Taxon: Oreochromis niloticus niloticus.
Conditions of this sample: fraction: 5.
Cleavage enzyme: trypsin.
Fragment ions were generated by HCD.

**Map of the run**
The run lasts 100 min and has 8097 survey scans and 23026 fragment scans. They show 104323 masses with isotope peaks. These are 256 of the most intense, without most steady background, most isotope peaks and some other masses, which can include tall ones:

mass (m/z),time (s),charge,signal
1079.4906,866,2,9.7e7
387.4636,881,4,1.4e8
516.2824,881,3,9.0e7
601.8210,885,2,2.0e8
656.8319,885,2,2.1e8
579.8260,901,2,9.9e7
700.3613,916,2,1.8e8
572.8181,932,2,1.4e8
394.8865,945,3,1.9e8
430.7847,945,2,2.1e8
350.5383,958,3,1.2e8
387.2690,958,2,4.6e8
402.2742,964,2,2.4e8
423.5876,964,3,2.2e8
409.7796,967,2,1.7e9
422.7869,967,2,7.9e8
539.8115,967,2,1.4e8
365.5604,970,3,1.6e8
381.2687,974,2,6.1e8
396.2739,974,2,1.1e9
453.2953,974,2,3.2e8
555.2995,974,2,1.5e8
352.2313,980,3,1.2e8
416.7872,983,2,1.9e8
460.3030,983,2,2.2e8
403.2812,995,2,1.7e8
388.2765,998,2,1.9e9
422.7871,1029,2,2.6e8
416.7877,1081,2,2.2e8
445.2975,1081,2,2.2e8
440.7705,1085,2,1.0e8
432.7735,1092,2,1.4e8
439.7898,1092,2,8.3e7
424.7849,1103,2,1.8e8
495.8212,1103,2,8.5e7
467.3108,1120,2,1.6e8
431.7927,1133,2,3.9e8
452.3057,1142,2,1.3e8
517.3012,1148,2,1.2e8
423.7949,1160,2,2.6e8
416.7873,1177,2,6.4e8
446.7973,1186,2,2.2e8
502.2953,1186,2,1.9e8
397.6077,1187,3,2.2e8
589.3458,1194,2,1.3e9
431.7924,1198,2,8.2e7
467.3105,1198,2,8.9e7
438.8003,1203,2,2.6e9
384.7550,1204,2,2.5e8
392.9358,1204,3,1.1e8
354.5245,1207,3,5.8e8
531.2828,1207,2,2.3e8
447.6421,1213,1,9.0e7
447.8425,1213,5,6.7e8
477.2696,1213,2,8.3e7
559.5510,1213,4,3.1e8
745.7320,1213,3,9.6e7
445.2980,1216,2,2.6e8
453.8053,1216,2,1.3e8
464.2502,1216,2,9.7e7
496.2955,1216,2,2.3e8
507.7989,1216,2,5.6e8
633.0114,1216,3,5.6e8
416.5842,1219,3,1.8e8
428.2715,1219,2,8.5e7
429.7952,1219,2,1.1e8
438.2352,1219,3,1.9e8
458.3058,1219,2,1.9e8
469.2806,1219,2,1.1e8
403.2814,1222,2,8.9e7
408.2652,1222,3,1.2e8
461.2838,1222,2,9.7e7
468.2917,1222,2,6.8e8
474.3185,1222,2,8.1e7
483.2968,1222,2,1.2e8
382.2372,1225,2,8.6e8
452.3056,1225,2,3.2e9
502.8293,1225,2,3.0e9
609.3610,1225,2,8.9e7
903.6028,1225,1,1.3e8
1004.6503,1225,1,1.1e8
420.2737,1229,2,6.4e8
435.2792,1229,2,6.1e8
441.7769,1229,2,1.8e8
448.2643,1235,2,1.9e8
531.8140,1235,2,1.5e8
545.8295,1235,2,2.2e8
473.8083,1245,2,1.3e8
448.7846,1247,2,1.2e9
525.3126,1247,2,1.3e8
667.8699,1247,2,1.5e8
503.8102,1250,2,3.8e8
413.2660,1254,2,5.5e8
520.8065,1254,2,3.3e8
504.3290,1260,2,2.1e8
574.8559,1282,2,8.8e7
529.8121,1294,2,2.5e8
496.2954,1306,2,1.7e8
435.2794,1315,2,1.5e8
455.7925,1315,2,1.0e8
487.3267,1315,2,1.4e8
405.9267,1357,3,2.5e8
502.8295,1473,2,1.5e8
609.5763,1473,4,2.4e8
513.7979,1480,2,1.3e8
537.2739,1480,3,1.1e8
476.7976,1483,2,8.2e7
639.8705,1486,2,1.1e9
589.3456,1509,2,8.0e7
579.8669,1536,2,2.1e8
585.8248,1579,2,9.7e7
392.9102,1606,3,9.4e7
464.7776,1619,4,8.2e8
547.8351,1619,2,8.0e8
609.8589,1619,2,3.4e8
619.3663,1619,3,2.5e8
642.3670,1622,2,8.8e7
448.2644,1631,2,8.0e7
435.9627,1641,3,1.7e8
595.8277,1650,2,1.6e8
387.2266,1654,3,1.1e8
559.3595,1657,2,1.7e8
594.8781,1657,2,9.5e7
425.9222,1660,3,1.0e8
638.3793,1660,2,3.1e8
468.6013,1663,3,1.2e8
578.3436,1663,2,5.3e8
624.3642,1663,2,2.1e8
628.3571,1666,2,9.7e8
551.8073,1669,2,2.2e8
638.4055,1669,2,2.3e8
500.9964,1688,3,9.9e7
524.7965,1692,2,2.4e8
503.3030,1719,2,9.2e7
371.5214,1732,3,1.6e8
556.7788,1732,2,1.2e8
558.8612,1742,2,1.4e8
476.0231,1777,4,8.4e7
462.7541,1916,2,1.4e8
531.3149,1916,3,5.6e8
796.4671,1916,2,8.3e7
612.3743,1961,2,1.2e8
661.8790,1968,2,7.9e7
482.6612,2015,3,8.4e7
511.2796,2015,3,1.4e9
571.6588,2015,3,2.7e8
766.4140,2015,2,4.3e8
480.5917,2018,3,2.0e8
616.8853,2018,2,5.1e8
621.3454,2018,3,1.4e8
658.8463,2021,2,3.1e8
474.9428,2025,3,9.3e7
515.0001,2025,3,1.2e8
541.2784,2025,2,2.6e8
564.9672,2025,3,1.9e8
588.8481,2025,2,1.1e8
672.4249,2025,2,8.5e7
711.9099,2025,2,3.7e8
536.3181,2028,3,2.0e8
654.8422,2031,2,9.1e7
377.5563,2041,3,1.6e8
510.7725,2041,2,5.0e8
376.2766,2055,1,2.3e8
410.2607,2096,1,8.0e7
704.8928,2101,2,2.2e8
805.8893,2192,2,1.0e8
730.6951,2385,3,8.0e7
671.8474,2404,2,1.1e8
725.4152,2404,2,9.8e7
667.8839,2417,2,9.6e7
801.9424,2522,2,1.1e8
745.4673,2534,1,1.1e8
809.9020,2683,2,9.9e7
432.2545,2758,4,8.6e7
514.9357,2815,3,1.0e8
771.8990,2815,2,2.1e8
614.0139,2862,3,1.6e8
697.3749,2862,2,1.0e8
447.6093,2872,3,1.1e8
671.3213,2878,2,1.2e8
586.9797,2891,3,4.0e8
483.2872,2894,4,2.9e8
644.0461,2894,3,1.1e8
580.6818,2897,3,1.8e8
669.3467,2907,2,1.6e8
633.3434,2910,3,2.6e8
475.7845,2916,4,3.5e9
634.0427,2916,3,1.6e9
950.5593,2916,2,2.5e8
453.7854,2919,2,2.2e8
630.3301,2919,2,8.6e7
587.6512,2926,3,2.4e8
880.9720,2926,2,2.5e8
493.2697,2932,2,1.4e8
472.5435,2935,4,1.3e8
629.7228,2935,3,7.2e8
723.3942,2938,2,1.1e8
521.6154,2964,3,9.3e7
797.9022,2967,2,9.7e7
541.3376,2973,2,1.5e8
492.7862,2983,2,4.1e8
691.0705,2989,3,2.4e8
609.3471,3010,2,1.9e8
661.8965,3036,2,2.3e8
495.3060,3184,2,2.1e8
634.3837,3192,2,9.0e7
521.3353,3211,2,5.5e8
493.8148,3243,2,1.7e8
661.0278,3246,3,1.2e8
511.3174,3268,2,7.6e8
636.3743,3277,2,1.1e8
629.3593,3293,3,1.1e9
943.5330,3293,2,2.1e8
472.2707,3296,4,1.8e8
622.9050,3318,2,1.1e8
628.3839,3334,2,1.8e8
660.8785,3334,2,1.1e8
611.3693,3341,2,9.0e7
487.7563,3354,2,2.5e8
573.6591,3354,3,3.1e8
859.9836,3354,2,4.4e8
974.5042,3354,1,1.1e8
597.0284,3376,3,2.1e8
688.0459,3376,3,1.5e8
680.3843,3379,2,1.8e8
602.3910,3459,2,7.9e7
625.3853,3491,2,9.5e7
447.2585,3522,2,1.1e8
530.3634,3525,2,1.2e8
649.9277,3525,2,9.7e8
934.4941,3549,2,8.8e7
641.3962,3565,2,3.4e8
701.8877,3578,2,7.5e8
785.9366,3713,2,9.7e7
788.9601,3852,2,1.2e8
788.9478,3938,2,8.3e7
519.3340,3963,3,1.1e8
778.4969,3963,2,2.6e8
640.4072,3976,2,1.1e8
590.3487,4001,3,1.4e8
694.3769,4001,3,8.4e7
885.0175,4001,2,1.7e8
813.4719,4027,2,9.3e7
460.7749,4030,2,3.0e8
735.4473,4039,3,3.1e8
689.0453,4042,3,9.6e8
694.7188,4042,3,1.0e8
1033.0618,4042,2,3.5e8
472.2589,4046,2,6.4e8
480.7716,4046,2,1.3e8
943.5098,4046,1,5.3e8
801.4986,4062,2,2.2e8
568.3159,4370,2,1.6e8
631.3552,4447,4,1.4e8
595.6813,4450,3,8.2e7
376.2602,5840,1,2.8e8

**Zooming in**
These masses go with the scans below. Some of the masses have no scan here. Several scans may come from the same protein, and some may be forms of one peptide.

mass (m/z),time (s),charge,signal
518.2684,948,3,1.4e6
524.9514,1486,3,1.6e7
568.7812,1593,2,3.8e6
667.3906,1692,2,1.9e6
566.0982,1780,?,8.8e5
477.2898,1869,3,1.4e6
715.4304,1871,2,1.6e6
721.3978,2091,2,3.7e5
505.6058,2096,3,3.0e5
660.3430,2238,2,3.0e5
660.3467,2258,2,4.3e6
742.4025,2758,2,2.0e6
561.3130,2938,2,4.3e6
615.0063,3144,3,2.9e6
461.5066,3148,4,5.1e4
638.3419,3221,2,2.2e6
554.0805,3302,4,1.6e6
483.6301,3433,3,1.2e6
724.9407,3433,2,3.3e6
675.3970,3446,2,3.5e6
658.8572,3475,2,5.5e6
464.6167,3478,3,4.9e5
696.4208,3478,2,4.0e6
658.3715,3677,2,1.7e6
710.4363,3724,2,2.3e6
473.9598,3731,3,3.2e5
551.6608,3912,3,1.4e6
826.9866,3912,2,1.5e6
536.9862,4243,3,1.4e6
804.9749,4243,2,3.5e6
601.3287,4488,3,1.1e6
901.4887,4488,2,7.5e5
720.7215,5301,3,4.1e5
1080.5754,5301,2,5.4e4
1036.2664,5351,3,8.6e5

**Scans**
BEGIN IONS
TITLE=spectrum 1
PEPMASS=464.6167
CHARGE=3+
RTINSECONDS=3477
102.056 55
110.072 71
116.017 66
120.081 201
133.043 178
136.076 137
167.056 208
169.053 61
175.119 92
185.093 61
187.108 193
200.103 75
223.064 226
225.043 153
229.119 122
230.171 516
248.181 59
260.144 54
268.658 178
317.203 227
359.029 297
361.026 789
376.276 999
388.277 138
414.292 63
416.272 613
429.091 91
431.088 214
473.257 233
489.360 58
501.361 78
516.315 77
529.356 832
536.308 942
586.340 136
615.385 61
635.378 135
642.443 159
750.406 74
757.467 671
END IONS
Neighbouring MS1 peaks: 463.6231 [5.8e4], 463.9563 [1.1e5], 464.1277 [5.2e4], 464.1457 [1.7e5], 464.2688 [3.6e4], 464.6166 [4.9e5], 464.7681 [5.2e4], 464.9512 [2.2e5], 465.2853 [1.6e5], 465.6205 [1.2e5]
Matched peaks: 376.276 y1, 536.308 y2, 268.658 y2²⁺, 635.378 y3, 750.406 y4, 317.203 b1, 416.272 b2, 529.356 b3, 642.443 b4, 757.467 b5, 260.144 y2-NH3²⁺, 388.277 a2, 501.361 a3, 229.119 int LD, 133.043 imm C(cam), 230.171 cleaved tag
Peptide: (tmt)-SVLLDVC(cam)K(tmt) (prob. 99%)
From: Complement component C7 (c7a, I3KD85)

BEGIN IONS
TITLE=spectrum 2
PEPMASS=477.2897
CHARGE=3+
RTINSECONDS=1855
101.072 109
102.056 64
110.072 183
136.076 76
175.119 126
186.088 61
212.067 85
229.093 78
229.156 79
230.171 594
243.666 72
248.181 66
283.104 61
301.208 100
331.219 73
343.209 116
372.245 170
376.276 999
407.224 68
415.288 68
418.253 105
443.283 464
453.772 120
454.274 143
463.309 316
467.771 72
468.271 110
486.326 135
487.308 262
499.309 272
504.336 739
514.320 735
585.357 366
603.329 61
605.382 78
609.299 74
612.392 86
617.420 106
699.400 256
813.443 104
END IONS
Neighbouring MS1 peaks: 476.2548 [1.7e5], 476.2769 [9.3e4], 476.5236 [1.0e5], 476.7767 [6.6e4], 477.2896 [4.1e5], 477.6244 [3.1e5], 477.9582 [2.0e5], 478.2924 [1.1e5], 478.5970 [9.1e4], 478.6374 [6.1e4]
Matched peaks: 376.276 y1, 504.336 y2, 617.420 y3, 301.208 b1, 372.245 b2, 443.283 b3, 514.320 b4, 585.357 b5, 699.400 b6, 813.443 b7, 486.326 y2-H2O, 487.308 y2-NH3, 415.288 a3, 186.088 int AN, 229.093 int NN, 101.072 imm Q, 230.171 cleaved tag
Peptide: (tmt)-AAAAANNLQK(tmt) (prob. 99%)
From: RNA-binding protein 39 (RBM39, I3KL35)

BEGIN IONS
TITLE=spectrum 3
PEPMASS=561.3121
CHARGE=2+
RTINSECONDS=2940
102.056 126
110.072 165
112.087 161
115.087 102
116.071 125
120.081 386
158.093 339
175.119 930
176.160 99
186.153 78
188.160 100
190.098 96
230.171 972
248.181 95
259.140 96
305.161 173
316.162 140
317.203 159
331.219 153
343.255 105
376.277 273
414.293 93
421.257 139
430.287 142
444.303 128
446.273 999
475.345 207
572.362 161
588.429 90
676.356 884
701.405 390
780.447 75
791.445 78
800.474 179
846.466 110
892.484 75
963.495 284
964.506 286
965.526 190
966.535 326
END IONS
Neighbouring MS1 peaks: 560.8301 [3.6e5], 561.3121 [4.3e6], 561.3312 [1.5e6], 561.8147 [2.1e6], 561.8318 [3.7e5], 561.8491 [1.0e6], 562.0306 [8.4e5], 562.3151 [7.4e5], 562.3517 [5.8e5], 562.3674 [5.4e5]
Matched peaks: 175.119 y1, 446.273 y4, 317.203 b1, 430.287 b2, 676.356 b4, 846.466 b6, 158.093 y1-NH3, 259.140 y2-NH3, 316.162 y3-NH3, 112.087 imm R-NH3, 230.171 cleaved tag
Peptide: (tmt)-SLMDIGTR (prob. 99%)
From: Long-chain specific acyl-CoA dehydrogenase, mitochondrial (ACADL, A0A669DIU8)
Apparently also in the isolation window: (tmt)-TIQEVFR (2+, m/z 561.33): 421.257 y3, 444.303 b2, 572.362 b3, 701.405 b4, 791.445 y6, 800.474 b5

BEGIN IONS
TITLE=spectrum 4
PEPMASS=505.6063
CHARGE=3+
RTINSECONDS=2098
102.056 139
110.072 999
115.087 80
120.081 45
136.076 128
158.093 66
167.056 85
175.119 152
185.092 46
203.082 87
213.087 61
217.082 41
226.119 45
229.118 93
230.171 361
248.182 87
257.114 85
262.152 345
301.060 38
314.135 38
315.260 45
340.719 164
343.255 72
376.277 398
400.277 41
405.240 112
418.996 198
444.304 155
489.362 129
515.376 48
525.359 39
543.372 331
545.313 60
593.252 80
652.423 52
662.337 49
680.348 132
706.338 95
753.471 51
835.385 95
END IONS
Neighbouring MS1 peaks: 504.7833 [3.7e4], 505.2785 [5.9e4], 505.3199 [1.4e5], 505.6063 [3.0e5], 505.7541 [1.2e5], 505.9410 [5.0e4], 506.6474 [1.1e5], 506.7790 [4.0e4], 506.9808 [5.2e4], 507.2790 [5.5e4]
Matched peaks: 175.119 y1, 262.152 y2, 593.252 y5, 706.338 y6, 835.385 y7, 343.255 b1, 444.304 b2, 543.372 b3, 340.719 b4²⁺, 405.240 b5²⁺, 158.093 y1-NH3, 525.359 b3-H2O, 315.260 a1, 515.376 a3, 217.082 int SE, 102.056 imm E, 110.072 imm H, 230.171 cleaved tag
Peptide: (tmt)-ITVHEISEDSR (prob. 99%)
From: HEPN domain-containing protein (A0A669C7I0)

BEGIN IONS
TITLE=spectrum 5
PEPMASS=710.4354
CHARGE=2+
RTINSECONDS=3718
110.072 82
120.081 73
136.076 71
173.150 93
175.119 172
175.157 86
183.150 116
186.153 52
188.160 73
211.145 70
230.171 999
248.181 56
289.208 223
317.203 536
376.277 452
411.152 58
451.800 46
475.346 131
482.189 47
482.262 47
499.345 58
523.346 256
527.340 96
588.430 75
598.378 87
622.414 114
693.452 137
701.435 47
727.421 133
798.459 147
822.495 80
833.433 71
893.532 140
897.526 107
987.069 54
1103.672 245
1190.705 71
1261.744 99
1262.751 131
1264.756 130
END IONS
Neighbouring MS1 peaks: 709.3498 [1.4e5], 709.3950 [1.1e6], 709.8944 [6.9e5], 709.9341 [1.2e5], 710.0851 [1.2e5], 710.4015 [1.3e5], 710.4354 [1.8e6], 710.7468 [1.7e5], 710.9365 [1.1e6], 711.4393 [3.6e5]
Matched peaks: 376.277 y1, 523.346 y2, 622.414 y3, 693.452 y4, 822.495 y5, 893.532 y6, 1103.672 y8, 317.203 b1, 527.340 b3, 598.378 b4, 727.421 b5, 798.459 b6, 897.526 b7, 289.208 a1, 499.345 a3, 701.435 parent-H2O²⁺, 183.150 int PI-CO, 211.145 int PI, 482.262 int PIAEA, 120.081 imm F, 230.171 cleaved tag
Peptide: (tmt)-SPIAEAVFK(tmt) (prob. 99%)
From: Low molecular weight phosphotyrosine protein phosphatase (ACP1, A0A669AV41)

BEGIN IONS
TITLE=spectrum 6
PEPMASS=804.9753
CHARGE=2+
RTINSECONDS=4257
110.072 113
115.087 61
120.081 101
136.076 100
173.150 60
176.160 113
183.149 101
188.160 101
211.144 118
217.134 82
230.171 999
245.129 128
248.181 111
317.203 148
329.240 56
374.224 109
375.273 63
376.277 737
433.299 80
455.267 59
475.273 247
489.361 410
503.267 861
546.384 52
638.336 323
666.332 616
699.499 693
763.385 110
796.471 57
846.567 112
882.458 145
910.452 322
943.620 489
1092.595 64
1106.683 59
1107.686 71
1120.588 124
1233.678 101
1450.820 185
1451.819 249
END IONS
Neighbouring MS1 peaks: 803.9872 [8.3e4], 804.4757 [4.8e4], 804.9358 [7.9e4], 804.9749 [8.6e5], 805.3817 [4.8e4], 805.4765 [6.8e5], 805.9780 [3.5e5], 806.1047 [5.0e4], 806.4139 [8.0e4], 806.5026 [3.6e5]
Matched peaks: 376.277 y1, 489.361 y2, 699.499 y4, 846.567 y5, 943.620 y6, 1106.683 y7, 317.203 b1, 374.224 b2, 503.267 b3, 666.332 b4, 763.385 b5, 910.452 b6, 1120.588 b8, 1233.678 b9, 475.273 a3, 638.336 a4, 882.458 a6, 1092.595 a8, 183.149 int PI-CO, 211.144 int PI, 217.134 int PF-CO, 245.129 int PF, 455.267 int PFPI, 120.081 imm F, 136.076 imm Y, 230.171 cleaved tag, 1107.686 y7 13C
Peptide: (tmt)-SGEYPFPIIK(tmt) (prob. 99%)
From: Medium-chain specific acyl-CoA dehydrogenase, mitochondrial (ACADM, A0A669ERA7)

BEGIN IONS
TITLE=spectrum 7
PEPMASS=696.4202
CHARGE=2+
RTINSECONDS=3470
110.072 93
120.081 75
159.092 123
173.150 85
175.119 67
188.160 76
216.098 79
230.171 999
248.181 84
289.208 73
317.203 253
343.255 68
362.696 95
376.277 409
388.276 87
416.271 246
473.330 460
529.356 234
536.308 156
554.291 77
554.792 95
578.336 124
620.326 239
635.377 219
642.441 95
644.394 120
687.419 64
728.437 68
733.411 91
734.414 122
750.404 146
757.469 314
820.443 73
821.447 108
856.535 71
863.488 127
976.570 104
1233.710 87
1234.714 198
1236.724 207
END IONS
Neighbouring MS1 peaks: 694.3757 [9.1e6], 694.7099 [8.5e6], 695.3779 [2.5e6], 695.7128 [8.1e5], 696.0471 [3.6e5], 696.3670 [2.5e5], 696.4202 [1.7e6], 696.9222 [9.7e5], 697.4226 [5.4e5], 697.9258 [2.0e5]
Same neutral mass as scan 1, in a different charge state and at about the same time. The peaks in common include that scan's b2, b3, b4, b5, y1, y2, y3 and y4.
Matched peaks: 376.277 y1, 536.308 y2, 635.377 y3, 750.404 y4, 863.488 y5, 976.570 y6, 317.203 b1, 416.271 b2, 529.356 b3, 642.441 b4, 757.469 b5, 856.535 b6, 289.208 a1, 388.276 a2, 687.419 parent-H2O²⁺, 230.171 cleaved tag
Peptide: (tmt)-SVLLDVC(cam)K(tmt) (prob. 99%)
From: Complement component C7 (c7a, I3KD85)

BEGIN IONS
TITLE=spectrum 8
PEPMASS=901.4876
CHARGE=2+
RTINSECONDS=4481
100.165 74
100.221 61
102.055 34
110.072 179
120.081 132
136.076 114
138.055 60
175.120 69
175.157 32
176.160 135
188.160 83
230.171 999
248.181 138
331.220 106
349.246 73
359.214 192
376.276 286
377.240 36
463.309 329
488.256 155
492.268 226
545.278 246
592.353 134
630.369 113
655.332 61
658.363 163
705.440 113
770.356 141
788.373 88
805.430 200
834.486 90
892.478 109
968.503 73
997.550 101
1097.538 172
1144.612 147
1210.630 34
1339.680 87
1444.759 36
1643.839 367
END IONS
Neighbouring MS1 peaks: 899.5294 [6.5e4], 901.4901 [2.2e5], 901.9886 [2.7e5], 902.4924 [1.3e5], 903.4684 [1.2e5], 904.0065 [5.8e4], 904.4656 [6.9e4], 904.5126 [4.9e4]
Matched peaks: 376.276 y1, 463.309 y2, 592.353 y3, 705.440 y4, 834.486 y5, 997.550 y6, 1144.612 y7, 359.214 b1, 488.256 b2, 545.278 b3, 658.363 b4, 805.430 b5, 968.503 b6, 1097.538 b7, 1210.630 b8, 1339.680 b9, 331.220 a1, 630.369 a4, 892.478 parent-H2O²⁺, 102.055 imm E, 120.081 imm F, 136.076 imm Y, 230.171 cleaved tag
Peptide: (tmt)-EEGIFYEIESK(tmt) (prob. 99%)
From: Ependymin-1 (epd, I3J9F5)

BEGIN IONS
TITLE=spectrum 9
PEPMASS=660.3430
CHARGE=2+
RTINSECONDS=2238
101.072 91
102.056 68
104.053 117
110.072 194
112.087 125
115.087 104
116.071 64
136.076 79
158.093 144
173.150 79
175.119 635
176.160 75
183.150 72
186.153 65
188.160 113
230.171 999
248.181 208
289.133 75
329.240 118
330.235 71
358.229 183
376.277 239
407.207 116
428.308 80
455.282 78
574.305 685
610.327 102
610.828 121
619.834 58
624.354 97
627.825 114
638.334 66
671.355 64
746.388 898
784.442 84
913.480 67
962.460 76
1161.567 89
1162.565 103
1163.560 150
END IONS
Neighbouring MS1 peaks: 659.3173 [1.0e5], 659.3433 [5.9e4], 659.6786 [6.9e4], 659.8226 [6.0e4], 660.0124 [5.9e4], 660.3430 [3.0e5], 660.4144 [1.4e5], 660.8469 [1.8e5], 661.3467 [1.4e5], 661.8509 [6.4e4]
Matched peaks: 175.119 y1, 407.207 y3, 746.388 y6, 962.460 y8, 358.229 b1, 574.305 b3, 671.355 b4, 784.442 b5, 913.480 b6, 158.093 y1-NH3, 289.133 y2-NH3, 330.235 a1, 101.072 imm Q, 102.056 imm E, 104.053 imm M, 112.087 imm R-NH3, 230.171 cleaved tag
Peptide: (tmt)-QTDPIETMR (prob. 90%)
From: Hydroxyacylglutathione hydrolase, mitochondrial (HAGH, I3KKQ9)

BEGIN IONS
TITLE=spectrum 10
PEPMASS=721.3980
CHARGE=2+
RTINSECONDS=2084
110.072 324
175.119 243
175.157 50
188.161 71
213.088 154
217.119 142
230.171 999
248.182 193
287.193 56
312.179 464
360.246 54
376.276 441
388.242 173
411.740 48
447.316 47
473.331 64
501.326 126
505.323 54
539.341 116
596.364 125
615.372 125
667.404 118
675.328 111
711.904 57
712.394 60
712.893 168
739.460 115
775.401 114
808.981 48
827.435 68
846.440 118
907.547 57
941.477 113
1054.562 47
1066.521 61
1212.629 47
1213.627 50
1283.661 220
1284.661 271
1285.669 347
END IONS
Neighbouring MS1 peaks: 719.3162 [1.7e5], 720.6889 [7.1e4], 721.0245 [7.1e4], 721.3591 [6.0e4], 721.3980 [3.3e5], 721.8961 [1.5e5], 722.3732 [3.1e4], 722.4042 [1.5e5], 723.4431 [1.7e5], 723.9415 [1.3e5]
Matched peaks: 376.276 y1, 539.341 y2, 596.364 y3, 667.404 y4, 827.435 y5, 941.477 y6, 1054.562 y7, 287.193 b1, 388.242 b2, 501.326 b3, 615.372 b4, 775.401 b5, 846.440 b6, 1066.521 b8, 360.246 a2, 473.331 a3, 712.394 parent-H2O²⁺, 712.893 parent-NH3²⁺, 230.171 cleaved tag
Peptide: (tmt)-GTINC(cam)AGYK(tmt) (prob. 99%)
From: Niban apoptosis regulator 2b (NIBAN2, A0A669CSC7)

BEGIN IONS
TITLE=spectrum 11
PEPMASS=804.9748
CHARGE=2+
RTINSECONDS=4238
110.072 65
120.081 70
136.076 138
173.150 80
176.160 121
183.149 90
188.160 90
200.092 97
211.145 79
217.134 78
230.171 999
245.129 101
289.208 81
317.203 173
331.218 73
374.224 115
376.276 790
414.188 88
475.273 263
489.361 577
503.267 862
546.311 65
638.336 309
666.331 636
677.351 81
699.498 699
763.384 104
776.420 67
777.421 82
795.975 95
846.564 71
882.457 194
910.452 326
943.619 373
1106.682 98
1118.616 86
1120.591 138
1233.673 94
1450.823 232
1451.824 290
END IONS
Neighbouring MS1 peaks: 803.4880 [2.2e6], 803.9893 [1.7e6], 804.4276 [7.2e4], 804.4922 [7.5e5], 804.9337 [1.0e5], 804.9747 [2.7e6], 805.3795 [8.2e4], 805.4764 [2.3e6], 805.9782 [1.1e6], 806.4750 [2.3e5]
Same precursor as scan 6 and at about the same time. Recurring here: that scan's b8, b9, y1, y2, y4, y5, y6 and y7.
Matched peaks: 376.276 y1, 489.361 y2, 699.498 y4, 846.564 y5, 943.619 y6, 1106.682 y7, 317.203 b1, 374.224 b2, 503.267 b3, 666.331 b4, 763.384 b5, 910.452 b6, 1120.591 b8, 1233.673 b9, 289.208 a1, 475.273 a3, 638.336 a4, 882.457 a6, 795.975 parent-H2O²⁺, 183.149 int PI-CO, 211.145 int PI, 217.134 int PF-CO, 245.129 int PF, 120.081 imm F, 136.076 imm Y, 230.171 cleaved tag
Peptide: (tmt)-SGEYPFPIIK(tmt) (prob. 99%)
From: Medium-chain specific acyl-CoA dehydrogenase, mitochondrial (ACADM, A0A669ERA7)

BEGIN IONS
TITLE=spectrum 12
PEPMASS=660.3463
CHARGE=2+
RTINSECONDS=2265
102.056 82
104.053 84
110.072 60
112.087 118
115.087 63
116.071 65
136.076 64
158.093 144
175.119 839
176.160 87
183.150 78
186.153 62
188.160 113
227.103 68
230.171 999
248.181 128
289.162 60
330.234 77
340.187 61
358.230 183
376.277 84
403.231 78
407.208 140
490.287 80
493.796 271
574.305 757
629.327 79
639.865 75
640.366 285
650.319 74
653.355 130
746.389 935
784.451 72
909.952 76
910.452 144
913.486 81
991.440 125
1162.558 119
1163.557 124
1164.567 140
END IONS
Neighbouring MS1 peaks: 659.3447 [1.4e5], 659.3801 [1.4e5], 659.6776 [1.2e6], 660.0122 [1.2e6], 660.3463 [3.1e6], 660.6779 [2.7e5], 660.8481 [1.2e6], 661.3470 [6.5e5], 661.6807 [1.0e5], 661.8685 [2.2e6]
Same precursor as scan 9 and at about the same time. The peaks in common include scan 9's b1, b3, b6, y1, y3 and y6.
Matched peaks: 175.119 y1, 407.208 y3, 746.389 y6, 358.230 b1, 574.305 b3, 913.486 b6, 158.093 y1-NH3, 330.234 a1, 340.187 int PIE, 102.056 imm E, 104.053 imm M, 112.087 imm R-NH3, 230.171 cleaved tag
Peptide: (tmt)-QTDPIETMR (prob. 98%)
From: Hydroxyacylglutathione hydrolase, mitochondrial (HAGH, I3KKQ9)

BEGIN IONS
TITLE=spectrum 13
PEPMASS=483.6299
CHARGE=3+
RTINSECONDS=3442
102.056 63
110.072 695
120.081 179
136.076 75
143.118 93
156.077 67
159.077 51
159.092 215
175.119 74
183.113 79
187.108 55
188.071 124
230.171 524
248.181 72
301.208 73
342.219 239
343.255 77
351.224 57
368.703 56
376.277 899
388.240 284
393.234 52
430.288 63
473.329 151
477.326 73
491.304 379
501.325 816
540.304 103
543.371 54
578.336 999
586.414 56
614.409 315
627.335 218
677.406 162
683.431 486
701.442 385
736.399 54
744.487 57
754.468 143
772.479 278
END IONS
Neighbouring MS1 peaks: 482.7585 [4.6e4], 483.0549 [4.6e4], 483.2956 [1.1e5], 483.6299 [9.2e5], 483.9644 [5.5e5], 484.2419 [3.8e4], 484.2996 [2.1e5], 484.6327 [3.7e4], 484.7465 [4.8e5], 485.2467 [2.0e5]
Matched peaks: 376.277 y1, 491.304 y2, 578.336 y3, 677.406 y4, 301.208 b1, 388.240 b2, 501.325 b3, 614.409 b4, 701.442 b5, 772.479 b6, 683.431 b5-H2O, 754.468 b6-H2O, 473.329 a3, 586.414 a4, 744.487 a6, 159.077 int SA, 187.108 int VS, 230.171 cleaved tag
Peptide: (tmt)-ASLISAVSDK(tmt) (prob. 99%)
From: Tumor susceptibility 101a (tsg101a, I3KB16)

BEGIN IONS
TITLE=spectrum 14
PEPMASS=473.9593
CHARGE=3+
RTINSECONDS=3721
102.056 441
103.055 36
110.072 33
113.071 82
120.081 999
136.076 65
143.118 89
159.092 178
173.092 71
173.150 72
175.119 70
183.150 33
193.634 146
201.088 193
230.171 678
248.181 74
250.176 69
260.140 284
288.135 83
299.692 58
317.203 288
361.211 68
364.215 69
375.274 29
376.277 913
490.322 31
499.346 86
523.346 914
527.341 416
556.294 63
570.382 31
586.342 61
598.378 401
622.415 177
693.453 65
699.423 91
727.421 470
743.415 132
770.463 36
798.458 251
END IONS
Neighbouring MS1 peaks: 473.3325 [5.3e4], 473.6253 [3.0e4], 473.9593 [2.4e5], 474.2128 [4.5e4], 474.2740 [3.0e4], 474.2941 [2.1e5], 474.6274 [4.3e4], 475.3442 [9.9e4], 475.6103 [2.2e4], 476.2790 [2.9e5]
The same neutral mass as scan 5, at another charge and at about the same time. The peaks in common include scan 5's b3, b4, b5, b6, y1, y2, y3 and y4.
Matched peaks: 376.277 y1, 523.346 y2, 622.415 y3, 693.453 y4, 317.203 b1, 527.341 b3, 598.378 b4, 727.421 b5, 798.458 b6, 499.346 a3, 570.382 a4, 699.423 a5, 770.463 a6, 173.092 int AE-CO, 201.088 int AE, 102.056 imm E, 120.081 imm F, 230.171 cleaved tag
Peptide: (tmt)-SPIAEAVFK(tmt) (prob. 99%)
From: Low molecular weight phosphotyrosine protein phosphatase (ACP1, A0A669AV41)

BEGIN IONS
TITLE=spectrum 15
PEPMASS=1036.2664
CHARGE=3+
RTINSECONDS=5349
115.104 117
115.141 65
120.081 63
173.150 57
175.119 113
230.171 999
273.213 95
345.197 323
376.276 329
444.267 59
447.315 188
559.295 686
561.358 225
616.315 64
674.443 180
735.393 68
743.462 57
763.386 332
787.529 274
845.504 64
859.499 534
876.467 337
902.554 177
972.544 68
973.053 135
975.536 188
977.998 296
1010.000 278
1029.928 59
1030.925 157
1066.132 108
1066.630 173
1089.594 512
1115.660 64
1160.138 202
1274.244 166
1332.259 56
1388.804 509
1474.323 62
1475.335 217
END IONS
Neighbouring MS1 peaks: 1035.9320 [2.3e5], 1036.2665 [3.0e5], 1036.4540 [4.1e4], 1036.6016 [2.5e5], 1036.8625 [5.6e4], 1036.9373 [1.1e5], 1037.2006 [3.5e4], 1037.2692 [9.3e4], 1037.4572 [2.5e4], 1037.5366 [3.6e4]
Matched peaks: -
Peptide: unidentified

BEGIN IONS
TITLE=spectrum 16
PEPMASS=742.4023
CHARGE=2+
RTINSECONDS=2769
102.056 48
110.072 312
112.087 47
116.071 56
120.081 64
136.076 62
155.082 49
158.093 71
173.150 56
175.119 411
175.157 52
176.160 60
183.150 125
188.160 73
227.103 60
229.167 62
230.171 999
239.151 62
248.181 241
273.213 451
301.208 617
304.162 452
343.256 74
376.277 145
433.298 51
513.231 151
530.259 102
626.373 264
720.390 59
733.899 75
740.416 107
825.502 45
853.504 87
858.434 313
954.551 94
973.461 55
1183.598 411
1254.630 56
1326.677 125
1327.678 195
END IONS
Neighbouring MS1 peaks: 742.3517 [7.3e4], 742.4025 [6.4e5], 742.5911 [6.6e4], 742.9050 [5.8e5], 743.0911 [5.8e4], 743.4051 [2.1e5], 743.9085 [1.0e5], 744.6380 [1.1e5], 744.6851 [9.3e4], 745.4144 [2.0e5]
Matched peaks: 175.119 y1, 304.162 y2, 530.259 y4, 858.434 y7, 973.461 y8, 1183.598 y10, 301.208 b1, 626.373 b4, 740.416 b5, 853.504 b6, 954.551 b7, 158.093 y1-NH3, 513.231 y4-NH3, 273.213 a1, 825.502 a6, 227.103 int PE, 102.056 imm E, 112.087 imm R-NH3, 230.171 cleaved tag
Peptide: (tmt)-APIDNLTPEER (prob. 99%)
From: RNA-binding protein 39 (RBM39, I3KL35)

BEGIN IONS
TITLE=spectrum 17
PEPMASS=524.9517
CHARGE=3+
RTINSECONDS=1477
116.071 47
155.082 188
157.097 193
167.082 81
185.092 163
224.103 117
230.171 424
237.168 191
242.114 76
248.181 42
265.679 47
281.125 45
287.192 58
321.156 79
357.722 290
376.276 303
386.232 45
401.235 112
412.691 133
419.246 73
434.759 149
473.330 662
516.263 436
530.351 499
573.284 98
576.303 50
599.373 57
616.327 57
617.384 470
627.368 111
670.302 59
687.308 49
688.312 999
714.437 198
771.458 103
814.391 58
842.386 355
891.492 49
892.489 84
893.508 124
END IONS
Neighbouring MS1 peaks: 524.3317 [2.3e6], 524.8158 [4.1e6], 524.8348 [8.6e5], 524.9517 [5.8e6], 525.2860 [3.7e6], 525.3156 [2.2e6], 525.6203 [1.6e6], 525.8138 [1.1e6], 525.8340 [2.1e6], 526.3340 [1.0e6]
Matched peaks: -
Peptide: unidentified

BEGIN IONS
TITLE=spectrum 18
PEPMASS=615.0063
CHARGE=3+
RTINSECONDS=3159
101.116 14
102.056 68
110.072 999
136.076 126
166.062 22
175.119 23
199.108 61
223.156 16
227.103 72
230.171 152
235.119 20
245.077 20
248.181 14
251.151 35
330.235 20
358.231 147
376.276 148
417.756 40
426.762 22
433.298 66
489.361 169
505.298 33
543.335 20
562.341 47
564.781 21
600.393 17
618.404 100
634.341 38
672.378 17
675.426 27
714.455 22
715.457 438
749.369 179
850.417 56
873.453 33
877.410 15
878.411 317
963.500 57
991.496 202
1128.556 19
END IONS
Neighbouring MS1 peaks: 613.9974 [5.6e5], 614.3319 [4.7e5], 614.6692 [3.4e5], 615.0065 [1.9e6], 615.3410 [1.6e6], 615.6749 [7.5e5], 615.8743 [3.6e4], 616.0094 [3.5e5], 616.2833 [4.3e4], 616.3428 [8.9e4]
Matched peaks: 376.276 y1, 489.361 y2, 618.404 y3, 715.457 y4, 426.762 y5²⁺, 358.231 b1, 505.298 b2, 634.341 b3, 749.369 b4, 878.411 b5, 991.496 b6, 1128.556 b7, 564.781 b7²⁺, 600.393 y3-H2O, 417.756 y5-H2O²⁺, 330.235 a1, 850.417 a5, 963.500 a6, 199.108 int PE-CO, 223.156 int LH-CO, 227.103 int PE, 235.119 int HP, 245.077 int ED, 251.151 int LH, 102.056 imm E, 110.072 imm H, 230.171 cleaved tag
Peptide: (tmt)-QFEDELHPELK(tmt) (prob. 99%)
From: Peptidyl-prolyl cis-trans isomerase (PPIL1, I3KAH5)

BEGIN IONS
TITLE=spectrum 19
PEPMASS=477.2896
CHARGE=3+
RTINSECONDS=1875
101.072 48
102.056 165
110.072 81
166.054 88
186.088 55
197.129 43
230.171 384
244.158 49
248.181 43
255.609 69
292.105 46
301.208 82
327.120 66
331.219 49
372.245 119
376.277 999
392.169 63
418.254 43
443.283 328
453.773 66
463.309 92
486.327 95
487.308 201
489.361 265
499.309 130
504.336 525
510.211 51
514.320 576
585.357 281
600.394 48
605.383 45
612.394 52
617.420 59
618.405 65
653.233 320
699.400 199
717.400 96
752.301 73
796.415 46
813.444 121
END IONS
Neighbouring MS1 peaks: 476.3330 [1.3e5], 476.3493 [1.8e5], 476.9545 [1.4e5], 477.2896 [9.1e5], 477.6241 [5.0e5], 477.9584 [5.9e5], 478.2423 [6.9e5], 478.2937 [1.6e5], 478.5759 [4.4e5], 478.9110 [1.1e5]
The same precursor as scan 2 and at about the same time. Shared peaks include scan 2's b3, b4, b5, b6, b7, y1, y2 and y3.
Matched peaks: 376.277 y1, 504.336 y2, 617.420 y3, 301.208 b1, 372.245 b2, 443.283 b3, 514.320 b4, 585.357 b5, 699.400 b6, 813.444 b7, 486.327 y2-H2O, 487.308 y2-NH3, 244.158 y2-NH3²⁺, 600.394 y3-NH3, 796.415 b7-NH3, 186.088 int AN, 101.072 imm Q, 230.171 cleaved tag
Peptide: (tmt)-AAAAANNLQK(tmt) (prob. 99%)
From: RNA-binding protein 39 (RBM39, I3KL35)

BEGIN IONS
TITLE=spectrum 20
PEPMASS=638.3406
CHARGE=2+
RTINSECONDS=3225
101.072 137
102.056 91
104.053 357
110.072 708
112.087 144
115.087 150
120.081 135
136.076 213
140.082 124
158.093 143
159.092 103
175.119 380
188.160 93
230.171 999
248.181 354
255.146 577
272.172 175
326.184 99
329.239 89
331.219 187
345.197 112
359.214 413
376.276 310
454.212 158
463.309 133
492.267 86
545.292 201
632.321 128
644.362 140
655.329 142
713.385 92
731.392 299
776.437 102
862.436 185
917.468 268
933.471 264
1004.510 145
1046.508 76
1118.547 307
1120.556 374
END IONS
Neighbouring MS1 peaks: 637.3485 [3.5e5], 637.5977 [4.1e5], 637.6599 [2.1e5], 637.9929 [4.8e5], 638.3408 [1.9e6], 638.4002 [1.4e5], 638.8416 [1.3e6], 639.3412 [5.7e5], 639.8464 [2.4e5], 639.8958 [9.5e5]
Matched peaks: 175.119 y1, 272.172 y2, 632.321 y6, 917.468 y8, 359.214 b1, 545.292 b2, 644.362 b3, 731.392 b4, 862.436 b5, 933.471 b6, 1004.510 b7, 158.093 y1-NH3, 255.146 y2-NH3, 326.184 y3-NH3, 713.385 b4-H2O, 331.219 a1, 102.056 imm E, 104.053 imm M, 112.087 imm R-NH3, 159.092 imm W, 230.171 cleaved tag
Peptide: (tmt)-EWVSMAAPR (prob. 99%)
From: DNA replication licensing factor MCM2 (MCM2, A0A669BBM9)

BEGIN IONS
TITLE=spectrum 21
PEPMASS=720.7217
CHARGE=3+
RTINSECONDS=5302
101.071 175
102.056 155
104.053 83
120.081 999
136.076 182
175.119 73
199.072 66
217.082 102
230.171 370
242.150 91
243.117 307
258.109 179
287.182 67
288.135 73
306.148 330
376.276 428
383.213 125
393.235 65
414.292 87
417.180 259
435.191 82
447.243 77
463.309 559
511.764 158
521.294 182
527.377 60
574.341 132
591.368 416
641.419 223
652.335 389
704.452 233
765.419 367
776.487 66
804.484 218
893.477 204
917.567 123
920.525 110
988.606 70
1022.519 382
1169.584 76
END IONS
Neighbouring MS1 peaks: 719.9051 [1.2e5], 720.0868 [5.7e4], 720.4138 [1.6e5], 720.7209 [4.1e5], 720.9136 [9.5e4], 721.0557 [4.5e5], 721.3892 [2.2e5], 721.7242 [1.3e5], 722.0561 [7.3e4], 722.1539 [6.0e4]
Matched peaks: 376.276 y1, 463.309 y2, 591.368 y3, 704.452 y4, 920.525 y6, 393.235 b1, 521.294 b2, 652.335 b3, 765.419 b4, 893.477 b5, 1022.519 b6, 1169.584 b7, 574.341 y3-NH3, 287.182 y3-H2O²⁺, 199.072 int SE-H2O, 217.082 int SE, 242.150 int LQ, 258.109 int QE, 435.191 int EFAS, 101.071 imm Q, 102.056 imm E, 104.053 imm M, 120.081 imm F, 136.076 imm Y, 230.171 cleaved tag
Peptide: (tmt)-YQMLQEFASELQSK(tmt) (prob. 99%)
From: Interferon-induced GTP-binding protein Mx (LOC112841624, I3KX14)

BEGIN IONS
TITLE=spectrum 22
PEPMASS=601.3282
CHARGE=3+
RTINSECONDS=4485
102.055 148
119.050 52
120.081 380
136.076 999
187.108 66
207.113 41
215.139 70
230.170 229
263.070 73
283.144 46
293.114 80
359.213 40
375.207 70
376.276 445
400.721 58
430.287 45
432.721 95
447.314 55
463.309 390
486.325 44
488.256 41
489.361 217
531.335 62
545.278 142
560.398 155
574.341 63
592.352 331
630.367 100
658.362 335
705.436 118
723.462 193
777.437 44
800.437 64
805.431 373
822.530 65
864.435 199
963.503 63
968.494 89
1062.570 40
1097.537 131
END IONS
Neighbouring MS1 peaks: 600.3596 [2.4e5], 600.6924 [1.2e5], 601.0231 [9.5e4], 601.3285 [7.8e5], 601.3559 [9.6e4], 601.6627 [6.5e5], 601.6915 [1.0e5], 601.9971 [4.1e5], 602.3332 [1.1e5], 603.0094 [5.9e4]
Same neutral mass as scan 8, in a different charge state and at about the same time. Recurring here: scan 8's b4, b5, b6, b7, y1, y2, y3 and y4.
Matched peaks: 376.276 y1, 463.309 y2, 592.352 y3, 705.436 y4, 359.213 b1, 488.256 b2, 545.278 b3, 658.362 b4, 805.431 b5, 968.494 b6, 1097.537 b7, 574.341 y3-H2O, 630.367 a4, 777.437 a5, 293.114 int YE, 102.055 imm E, 120.081 imm F, 136.076 imm Y, 230.170 cleaved tag
Peptide: (tmt)-EEGIFYEIESK(tmt) (prob. 99%)
From: Ependymin-1 (epd, I3J9F5)

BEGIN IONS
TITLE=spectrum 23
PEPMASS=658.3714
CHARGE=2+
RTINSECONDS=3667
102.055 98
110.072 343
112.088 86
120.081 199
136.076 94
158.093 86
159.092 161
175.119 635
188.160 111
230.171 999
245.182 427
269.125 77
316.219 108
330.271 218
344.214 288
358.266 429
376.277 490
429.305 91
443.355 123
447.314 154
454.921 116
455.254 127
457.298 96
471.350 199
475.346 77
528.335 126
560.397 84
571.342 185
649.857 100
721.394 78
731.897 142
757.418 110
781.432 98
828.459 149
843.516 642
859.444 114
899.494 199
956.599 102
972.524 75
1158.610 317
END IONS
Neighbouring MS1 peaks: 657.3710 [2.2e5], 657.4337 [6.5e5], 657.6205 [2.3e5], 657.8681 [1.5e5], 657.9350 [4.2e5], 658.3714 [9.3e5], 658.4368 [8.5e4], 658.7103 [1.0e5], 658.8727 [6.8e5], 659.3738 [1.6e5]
Matched peaks: 175.119 y1, 859.444 y7, 972.524 y8, 344.214 b1, 457.298 b2, 571.342 b3, 757.418 b4, 828.459 b5, 899.494 b6, 158.093 y1-NH3, 316.219 a1, 429.305 a2, 649.857 parent-NH3²⁺, 102.055 imm E, 112.088 imm R-NH3, 159.092 imm W, 230.171 cleaved tag
Peptide: (tmt)-NINWAALER (prob. 99%)
From: Protein kinase C (PRKCD, I3KWZ1)

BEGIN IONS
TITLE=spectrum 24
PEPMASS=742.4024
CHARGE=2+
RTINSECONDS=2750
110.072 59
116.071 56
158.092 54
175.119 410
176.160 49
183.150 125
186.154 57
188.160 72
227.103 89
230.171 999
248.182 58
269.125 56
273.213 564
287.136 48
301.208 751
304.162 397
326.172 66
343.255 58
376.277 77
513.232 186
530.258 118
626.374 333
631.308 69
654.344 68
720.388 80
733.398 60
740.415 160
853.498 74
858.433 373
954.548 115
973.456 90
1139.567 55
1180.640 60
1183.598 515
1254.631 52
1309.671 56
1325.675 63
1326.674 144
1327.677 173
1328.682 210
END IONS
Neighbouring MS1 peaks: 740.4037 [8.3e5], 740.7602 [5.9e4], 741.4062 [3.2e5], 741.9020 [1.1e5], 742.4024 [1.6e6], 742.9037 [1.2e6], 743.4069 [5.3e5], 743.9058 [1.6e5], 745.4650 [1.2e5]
Same precursor as scan 16 and at about the same time. Shared peaks include scan 16's b6, b7, y1, y2, y4, y7, y8 and y10.
Matched peaks: 175.119 y1, 304.162 y2, 530.258 y4, 631.308 y5, 858.433 y7, 973.456 y8, 1183.598 y10, 301.208 b1, 626.374 b4, 740.415 b5, 853.498 b6, 954.548 b7, 1180.640 b9, 158.092 y1-NH3, 287.136 y2-NH3, 513.232 y4-NH3, 273.213 a1, 733.398 parent-H2O²⁺, 227.103 int PE, 326.172 int PID, 654.344 int PIDNLT, 230.171 cleaved tag
Peptide: (tmt)-APIDNLTPEER (prob. 99%)
From: RNA-binding protein 39 (RBM39, I3KL35)

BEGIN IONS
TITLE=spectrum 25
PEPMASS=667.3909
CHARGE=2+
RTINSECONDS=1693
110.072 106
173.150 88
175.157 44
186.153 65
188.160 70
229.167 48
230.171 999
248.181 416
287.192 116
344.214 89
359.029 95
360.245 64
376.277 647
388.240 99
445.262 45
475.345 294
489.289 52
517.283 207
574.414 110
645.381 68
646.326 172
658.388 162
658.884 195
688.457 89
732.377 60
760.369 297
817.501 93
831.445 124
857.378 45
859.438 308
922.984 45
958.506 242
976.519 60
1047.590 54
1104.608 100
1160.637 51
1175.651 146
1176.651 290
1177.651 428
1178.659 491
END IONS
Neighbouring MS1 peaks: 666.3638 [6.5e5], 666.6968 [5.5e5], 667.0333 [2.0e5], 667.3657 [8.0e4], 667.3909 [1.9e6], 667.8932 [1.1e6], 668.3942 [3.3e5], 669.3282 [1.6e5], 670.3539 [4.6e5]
Matched peaks: 376.277 y1, 475.345 y2, 574.414 y3, 688.457 y4, 817.501 y5, 1047.590 y7, 287.192 b1, 388.240 b2, 517.283 b3, 646.326 b4, 760.369 b5, 859.438 b6, 958.506 b7, 360.245 a2, 489.289 a3, 732.377 a5, 831.445 a6, 658.388 parent-H2O²⁺, 658.884 parent-NH3²⁺, 230.171 cleaved tag
Peptide: (tmt)-GTEENVVK(tmt) (prob. 99%)
From: Interferon-induced GTP-binding protein Mx (LOC112841624, I3KX14)

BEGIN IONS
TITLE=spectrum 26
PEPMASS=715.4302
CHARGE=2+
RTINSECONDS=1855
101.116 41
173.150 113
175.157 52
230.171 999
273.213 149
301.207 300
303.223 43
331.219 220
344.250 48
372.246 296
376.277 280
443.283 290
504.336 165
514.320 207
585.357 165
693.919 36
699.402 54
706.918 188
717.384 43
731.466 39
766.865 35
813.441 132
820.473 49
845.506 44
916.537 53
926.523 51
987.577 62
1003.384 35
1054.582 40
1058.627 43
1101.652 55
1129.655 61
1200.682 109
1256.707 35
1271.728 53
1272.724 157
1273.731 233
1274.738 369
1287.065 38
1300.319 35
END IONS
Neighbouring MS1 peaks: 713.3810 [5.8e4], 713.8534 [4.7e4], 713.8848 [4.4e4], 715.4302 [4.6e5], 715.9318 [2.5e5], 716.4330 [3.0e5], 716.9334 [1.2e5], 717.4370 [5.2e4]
The same neutral mass as scan 19, in a different charge state and at about the same time. Recurring here: scan 19's b2, b3, b4, b5, b6, b7, y1 and y2.
Matched peaks: 376.277 y1, 504.336 y2, 731.466 y4, 845.506 y5, 916.537 y6, 987.577 y7, 1058.627 y8, 1129.655 y9, 301.207 b1, 372.246 b2, 443.283 b3, 514.320 b4, 585.357 b5, 699.402 b6, 813.441 b7, 926.523 b8, 1054.582 b9, 273.213 a1, 344.250 a2, 706.918 parent-NH3²⁺, 230.171 cleaved tag
Peptide: (tmt)-AAAAANNLQK(tmt) (prob. 99%)
From: RNA-binding protein 39 (RBM39, I3KL35)

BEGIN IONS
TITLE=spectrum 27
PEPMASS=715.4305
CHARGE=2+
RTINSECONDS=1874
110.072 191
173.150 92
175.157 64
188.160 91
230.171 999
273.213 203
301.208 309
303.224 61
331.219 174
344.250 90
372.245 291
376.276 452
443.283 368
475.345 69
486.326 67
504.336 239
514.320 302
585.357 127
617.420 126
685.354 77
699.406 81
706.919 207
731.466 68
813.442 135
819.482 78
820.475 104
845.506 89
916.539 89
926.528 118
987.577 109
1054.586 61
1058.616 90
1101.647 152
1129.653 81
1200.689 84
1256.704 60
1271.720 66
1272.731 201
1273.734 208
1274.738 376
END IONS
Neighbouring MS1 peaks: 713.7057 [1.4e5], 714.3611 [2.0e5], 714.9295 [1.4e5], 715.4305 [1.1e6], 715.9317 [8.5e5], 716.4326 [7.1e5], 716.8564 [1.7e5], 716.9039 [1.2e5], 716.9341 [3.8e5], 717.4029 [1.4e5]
The same neutral mass as scan 19, in a different charge state and at about the same time. Recurring here: scan 19's b3, b4, b5, b6, b7, y1, y2 and y3.
Matched peaks: 376.276 y1, 504.336 y2, 617.420 y3, 731.466 y4, 845.506 y5, 916.539 y6, 987.577 y7, 1058.616 y8, 1129.653 y9, 301.208 b1, 372.245 b2, 443.283 b3, 514.320 b4, 585.357 b5, 699.406 b6, 813.442 b7, 926.528 b8, 1054.586 b9, 486.326 y2-H2O, 273.213 a1, 344.250 a2, 706.919 parent-NH3²⁺, 230.171 cleaved tag
Peptide: (tmt)-AAAAANNLQK(tmt) (prob. 99%)
From: RNA-binding protein 39 (RBM39, I3KL35)

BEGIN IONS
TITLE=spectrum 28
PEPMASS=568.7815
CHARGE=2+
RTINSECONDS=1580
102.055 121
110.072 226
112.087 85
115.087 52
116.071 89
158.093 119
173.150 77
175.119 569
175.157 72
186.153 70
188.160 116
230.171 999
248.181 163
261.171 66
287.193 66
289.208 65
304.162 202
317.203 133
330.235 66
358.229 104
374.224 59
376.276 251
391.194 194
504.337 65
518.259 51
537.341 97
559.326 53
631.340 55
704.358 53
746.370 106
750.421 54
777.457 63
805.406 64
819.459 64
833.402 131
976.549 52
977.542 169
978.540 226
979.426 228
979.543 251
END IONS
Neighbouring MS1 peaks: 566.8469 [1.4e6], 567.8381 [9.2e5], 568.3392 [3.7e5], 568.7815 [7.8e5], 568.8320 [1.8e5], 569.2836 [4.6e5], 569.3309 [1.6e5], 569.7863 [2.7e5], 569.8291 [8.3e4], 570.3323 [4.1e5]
Matched peaks: 175.119 y1, 304.162 y2, 391.194 y3, 317.203 b1, 631.340 b3, 746.370 b4, 833.402 b5, 158.093 y1-NH3, 289.208 a1, 805.406 a5, 102.055 imm E, 112.087 imm R-NH3, 230.171 cleaved tag
Peptide: (tmt)-SWQDSER (prob. 95%)
From: Integrator complex subunit 13 (INTS13, I3K116)

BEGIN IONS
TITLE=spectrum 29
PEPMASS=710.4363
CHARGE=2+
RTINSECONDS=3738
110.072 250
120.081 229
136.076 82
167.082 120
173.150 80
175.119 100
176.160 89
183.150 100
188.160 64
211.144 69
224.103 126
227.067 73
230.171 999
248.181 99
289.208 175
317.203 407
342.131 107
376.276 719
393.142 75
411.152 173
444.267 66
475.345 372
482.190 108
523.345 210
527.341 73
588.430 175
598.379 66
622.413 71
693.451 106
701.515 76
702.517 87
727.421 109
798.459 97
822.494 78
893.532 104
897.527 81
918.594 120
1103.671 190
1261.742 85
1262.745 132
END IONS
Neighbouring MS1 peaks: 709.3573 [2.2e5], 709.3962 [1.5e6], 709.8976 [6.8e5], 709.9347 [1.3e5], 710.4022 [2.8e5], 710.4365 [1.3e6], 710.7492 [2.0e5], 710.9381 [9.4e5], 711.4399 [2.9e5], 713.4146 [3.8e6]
Same precursor as scan 5 and at about the same time. Recurring here: that scan's b7, y1, y2, y3, y4, y5, y6 and y8.
Matched peaks: 376.276 y1, 523.345 y2, 622.413 y3, 693.451 y4, 822.494 y5, 893.532 y6, 1103.671 y8, 317.203 b1, 527.341 b3, 598.379 b4, 727.421 b5, 798.459 b6, 897.527 b7, 289.208 a1, 183.150 int PI-CO, 211.144 int PI, 120.081 imm F, 230.171 cleaved tag
Peptide: (tmt)-SPIAEAVFK(tmt) (prob. 99%)
From: Low molecular weight phosphotyrosine protein phosphatase (ACP1, A0A669AV41)

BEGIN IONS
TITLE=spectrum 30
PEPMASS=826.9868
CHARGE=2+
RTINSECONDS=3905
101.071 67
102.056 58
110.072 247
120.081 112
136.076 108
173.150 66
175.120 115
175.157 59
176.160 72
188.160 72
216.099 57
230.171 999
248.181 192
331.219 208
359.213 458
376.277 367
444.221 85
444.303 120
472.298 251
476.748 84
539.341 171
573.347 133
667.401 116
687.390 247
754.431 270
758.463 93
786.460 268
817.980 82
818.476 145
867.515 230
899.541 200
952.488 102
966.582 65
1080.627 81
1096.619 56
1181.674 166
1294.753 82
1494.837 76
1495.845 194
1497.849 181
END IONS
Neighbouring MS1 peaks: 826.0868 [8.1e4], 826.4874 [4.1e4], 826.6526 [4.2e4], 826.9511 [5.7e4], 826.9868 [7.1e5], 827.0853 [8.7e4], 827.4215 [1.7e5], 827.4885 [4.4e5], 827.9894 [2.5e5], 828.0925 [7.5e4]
Matched peaks: 376.277 y1, 539.341 y2, 667.401 y3, 754.431 y4, 867.515 y5, 966.582 y6, 1080.627 y7, 1181.674 y8, 1294.753 y9, 359.213 b1, 472.298 b2, 573.347 b3, 687.390 b4, 786.460 b5, 899.541 b6, 1096.619 b8-H2O, 331.219 a1, 444.303 a2, 758.463 a5, 817.980 parent-H2O²⁺, 818.476 parent-NH3²⁺, 216.099 int TN, 101.071 imm Q, 102.056 imm E, 136.076 imm Y, 230.171 cleaved tag
Peptide: (tmt)-EITNVISQYK(tmt) (prob. 99%)
From: Tumor susceptibility 101a (tsg101a, I3KB16)

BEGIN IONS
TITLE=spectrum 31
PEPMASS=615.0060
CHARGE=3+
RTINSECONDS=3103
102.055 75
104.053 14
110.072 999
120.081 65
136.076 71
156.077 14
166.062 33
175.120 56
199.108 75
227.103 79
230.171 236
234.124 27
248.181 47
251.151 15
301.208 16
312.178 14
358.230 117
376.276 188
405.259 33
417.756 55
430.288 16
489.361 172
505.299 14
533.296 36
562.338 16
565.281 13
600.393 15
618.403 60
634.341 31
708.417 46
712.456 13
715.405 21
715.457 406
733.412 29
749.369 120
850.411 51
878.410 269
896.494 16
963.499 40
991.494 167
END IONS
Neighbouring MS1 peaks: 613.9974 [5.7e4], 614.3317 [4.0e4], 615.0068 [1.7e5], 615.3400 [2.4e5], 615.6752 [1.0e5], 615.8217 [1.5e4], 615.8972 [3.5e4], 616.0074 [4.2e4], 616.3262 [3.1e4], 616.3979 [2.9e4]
Same precursor as scan 18. Shared peaks include scan 18's b3, b4, b5, b6, y1, y2, y3 and y4.
Matched peaks: 376.276 y1, 489.361 y2, 618.403 y3, 715.457 y4, 358.230 b1, 505.299 b2, 634.341 b3, 749.369 b4, 878.410 b5, 991.494 b6, 600.393 y3-H2O, 417.756 y5-H2O²⁺, 850.411 a5, 963.499 a6, 199.108 int PE-CO, 227.103 int PE, 251.151 int LH, 102.055 imm E, 110.072 imm H, 120.081 imm F, 230.171 cleaved tag
Peptide: (tmt)-QFEDELHPELK(tmt) (prob. 99%)
From: Peptidyl-prolyl cis-trans isomerase (PPIL1, I3KAH5)

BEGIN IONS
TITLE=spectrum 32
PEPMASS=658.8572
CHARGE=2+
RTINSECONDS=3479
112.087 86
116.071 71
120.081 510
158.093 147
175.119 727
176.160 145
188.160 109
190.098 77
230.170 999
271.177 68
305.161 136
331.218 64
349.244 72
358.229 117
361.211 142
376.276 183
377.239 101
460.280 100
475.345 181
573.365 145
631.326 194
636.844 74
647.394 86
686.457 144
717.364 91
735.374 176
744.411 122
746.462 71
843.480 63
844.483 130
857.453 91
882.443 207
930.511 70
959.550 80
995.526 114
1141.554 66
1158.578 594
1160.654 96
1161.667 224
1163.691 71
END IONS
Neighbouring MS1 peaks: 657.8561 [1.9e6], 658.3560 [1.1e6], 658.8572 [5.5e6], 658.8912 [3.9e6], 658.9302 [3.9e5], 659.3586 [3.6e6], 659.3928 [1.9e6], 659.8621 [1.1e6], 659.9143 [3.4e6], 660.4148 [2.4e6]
Matched peaks: 175.119 y1, 857.453 y7, 331.218 b1, 735.374 b5, 882.443 b6, 995.526 b7, 158.093 y1-NH3, 305.161 y2-NH3, 717.364 b5-H2O, 112.087 imm R-NH3, 120.081 imm F, 230.170 cleaved tag
Peptide: (tmt)-TESTSFLFR (prob. 99%)
From: Ependymin-1 (epd, I3J9F5)

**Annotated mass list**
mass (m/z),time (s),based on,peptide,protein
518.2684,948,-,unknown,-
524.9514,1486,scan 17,unknown,-
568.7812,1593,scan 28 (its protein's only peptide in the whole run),(tmt)-SWQDSER,INTS13 (rests on one peptide)
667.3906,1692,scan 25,(tmt)-GTEENVVK(tmt),Interferon-induced GTP-binding protein Mx (I3KX14)
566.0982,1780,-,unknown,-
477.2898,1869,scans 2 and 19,(tmt)-AAAAANNLQK(tmt),RBM39
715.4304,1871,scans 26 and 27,(tmt)-AAAAANNLQK(tmt),RBM39
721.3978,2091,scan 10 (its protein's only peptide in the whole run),(tmt)-GTINC(cam)AGYK(tmt),NIBAN2 (rests on one peptide)
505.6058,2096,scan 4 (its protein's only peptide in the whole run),(tmt)-ITVHEISEDSR,HEPN domain-containing protein (A0A669C7I0) (rests on one peptide)
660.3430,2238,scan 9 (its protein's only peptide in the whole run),(tmt)-QTDPIETMR,HAGH (rests on one peptide)
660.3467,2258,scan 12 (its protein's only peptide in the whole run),(tmt)-QTDPIETMR,HAGH (rests on one peptide)
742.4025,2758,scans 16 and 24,(tmt)-APIDNLTPEER,RBM39
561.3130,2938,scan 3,(tmt)-SLMDIGTR,ACADL
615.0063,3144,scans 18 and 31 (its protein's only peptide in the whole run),(tmt)-QFEDELHPELK(tmt),PPIL1 (rests on one peptide)
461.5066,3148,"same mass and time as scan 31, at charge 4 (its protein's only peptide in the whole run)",(tmt)-QFEDELHPELK(tmt),PPIL1 (rests on one peptide)
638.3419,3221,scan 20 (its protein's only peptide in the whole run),(tmt)-EWVSMAAPR,MCM2 (rests on one peptide)
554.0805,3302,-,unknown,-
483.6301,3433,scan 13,(tmt)-ASLISAVSDK(tmt),tsg101a
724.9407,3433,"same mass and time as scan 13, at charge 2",(tmt)-ASLISAVSDK(tmt),tsg101a
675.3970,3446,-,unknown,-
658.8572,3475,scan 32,(tmt)-TESTSFLFR,epd
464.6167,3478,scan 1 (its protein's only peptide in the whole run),(tmt)-SVLLDVC(cam)K(tmt),c7a (rests on one peptide)
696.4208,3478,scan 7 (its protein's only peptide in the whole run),(tmt)-SVLLDVC(cam)K(tmt),c7a (rests on one peptide)
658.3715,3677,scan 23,(tmt)-NINWAALER,PRKCD
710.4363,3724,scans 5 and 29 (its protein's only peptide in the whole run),(tmt)-SPIAEAVFK(tmt),ACP1 (rests on one peptide)
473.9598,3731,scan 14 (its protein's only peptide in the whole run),(tmt)-SPIAEAVFK(tmt),ACP1 (rests on one peptide)
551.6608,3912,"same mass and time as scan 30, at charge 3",(tmt)-EITNVISQYK(tmt),tsg101a
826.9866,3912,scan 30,(tmt)-EITNVISQYK(tmt),tsg101a
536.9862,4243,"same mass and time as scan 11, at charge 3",(tmt)-SGEYPFPIIK(tmt),ACADM
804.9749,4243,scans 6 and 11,(tmt)-SGEYPFPIIK(tmt),ACADM
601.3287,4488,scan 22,(tmt)-EEGIFYEIESK(tmt),epd
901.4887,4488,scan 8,(tmt)-EEGIFYEIESK(tmt),epd
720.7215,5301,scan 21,(tmt)-YQMLQEFASELQSK(tmt),Interferon-induced GTP-binding protein Mx (I3KX14)
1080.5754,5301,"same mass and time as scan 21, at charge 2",(tmt)-YQMLQEFASELQSK(tmt),Interferon-induced GTP-binding protein Mx (I3KX14)
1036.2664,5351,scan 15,unknown,-

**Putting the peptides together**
- Scans 2, 16, 19, 24, 26 and 27: 2 peptides of RNA-binding protein 39 (RBM39, I3KL35). These scans cover residues 117-127 and 212-221 of its 498 residues.
- Scans 8, 22 and 32: 2 peptides of Ependymin-1 (epd, I3J9F5). These scans cover residues 81-91 and 164-172 of its 213 residues.
- Scans 13 and 30: 2 peptides of Tumor susceptibility 101a (tsg101a, I3KB16). These scans cover residues 25-34 and 228-237 of its 390 residues.
- Scans 21 and 25: 2 peptides of Interferon-induced GTP-binding protein Mx (LOC112841624, I3KX14). These scans cover residues 238-245 and 574-587 of its 654 residues.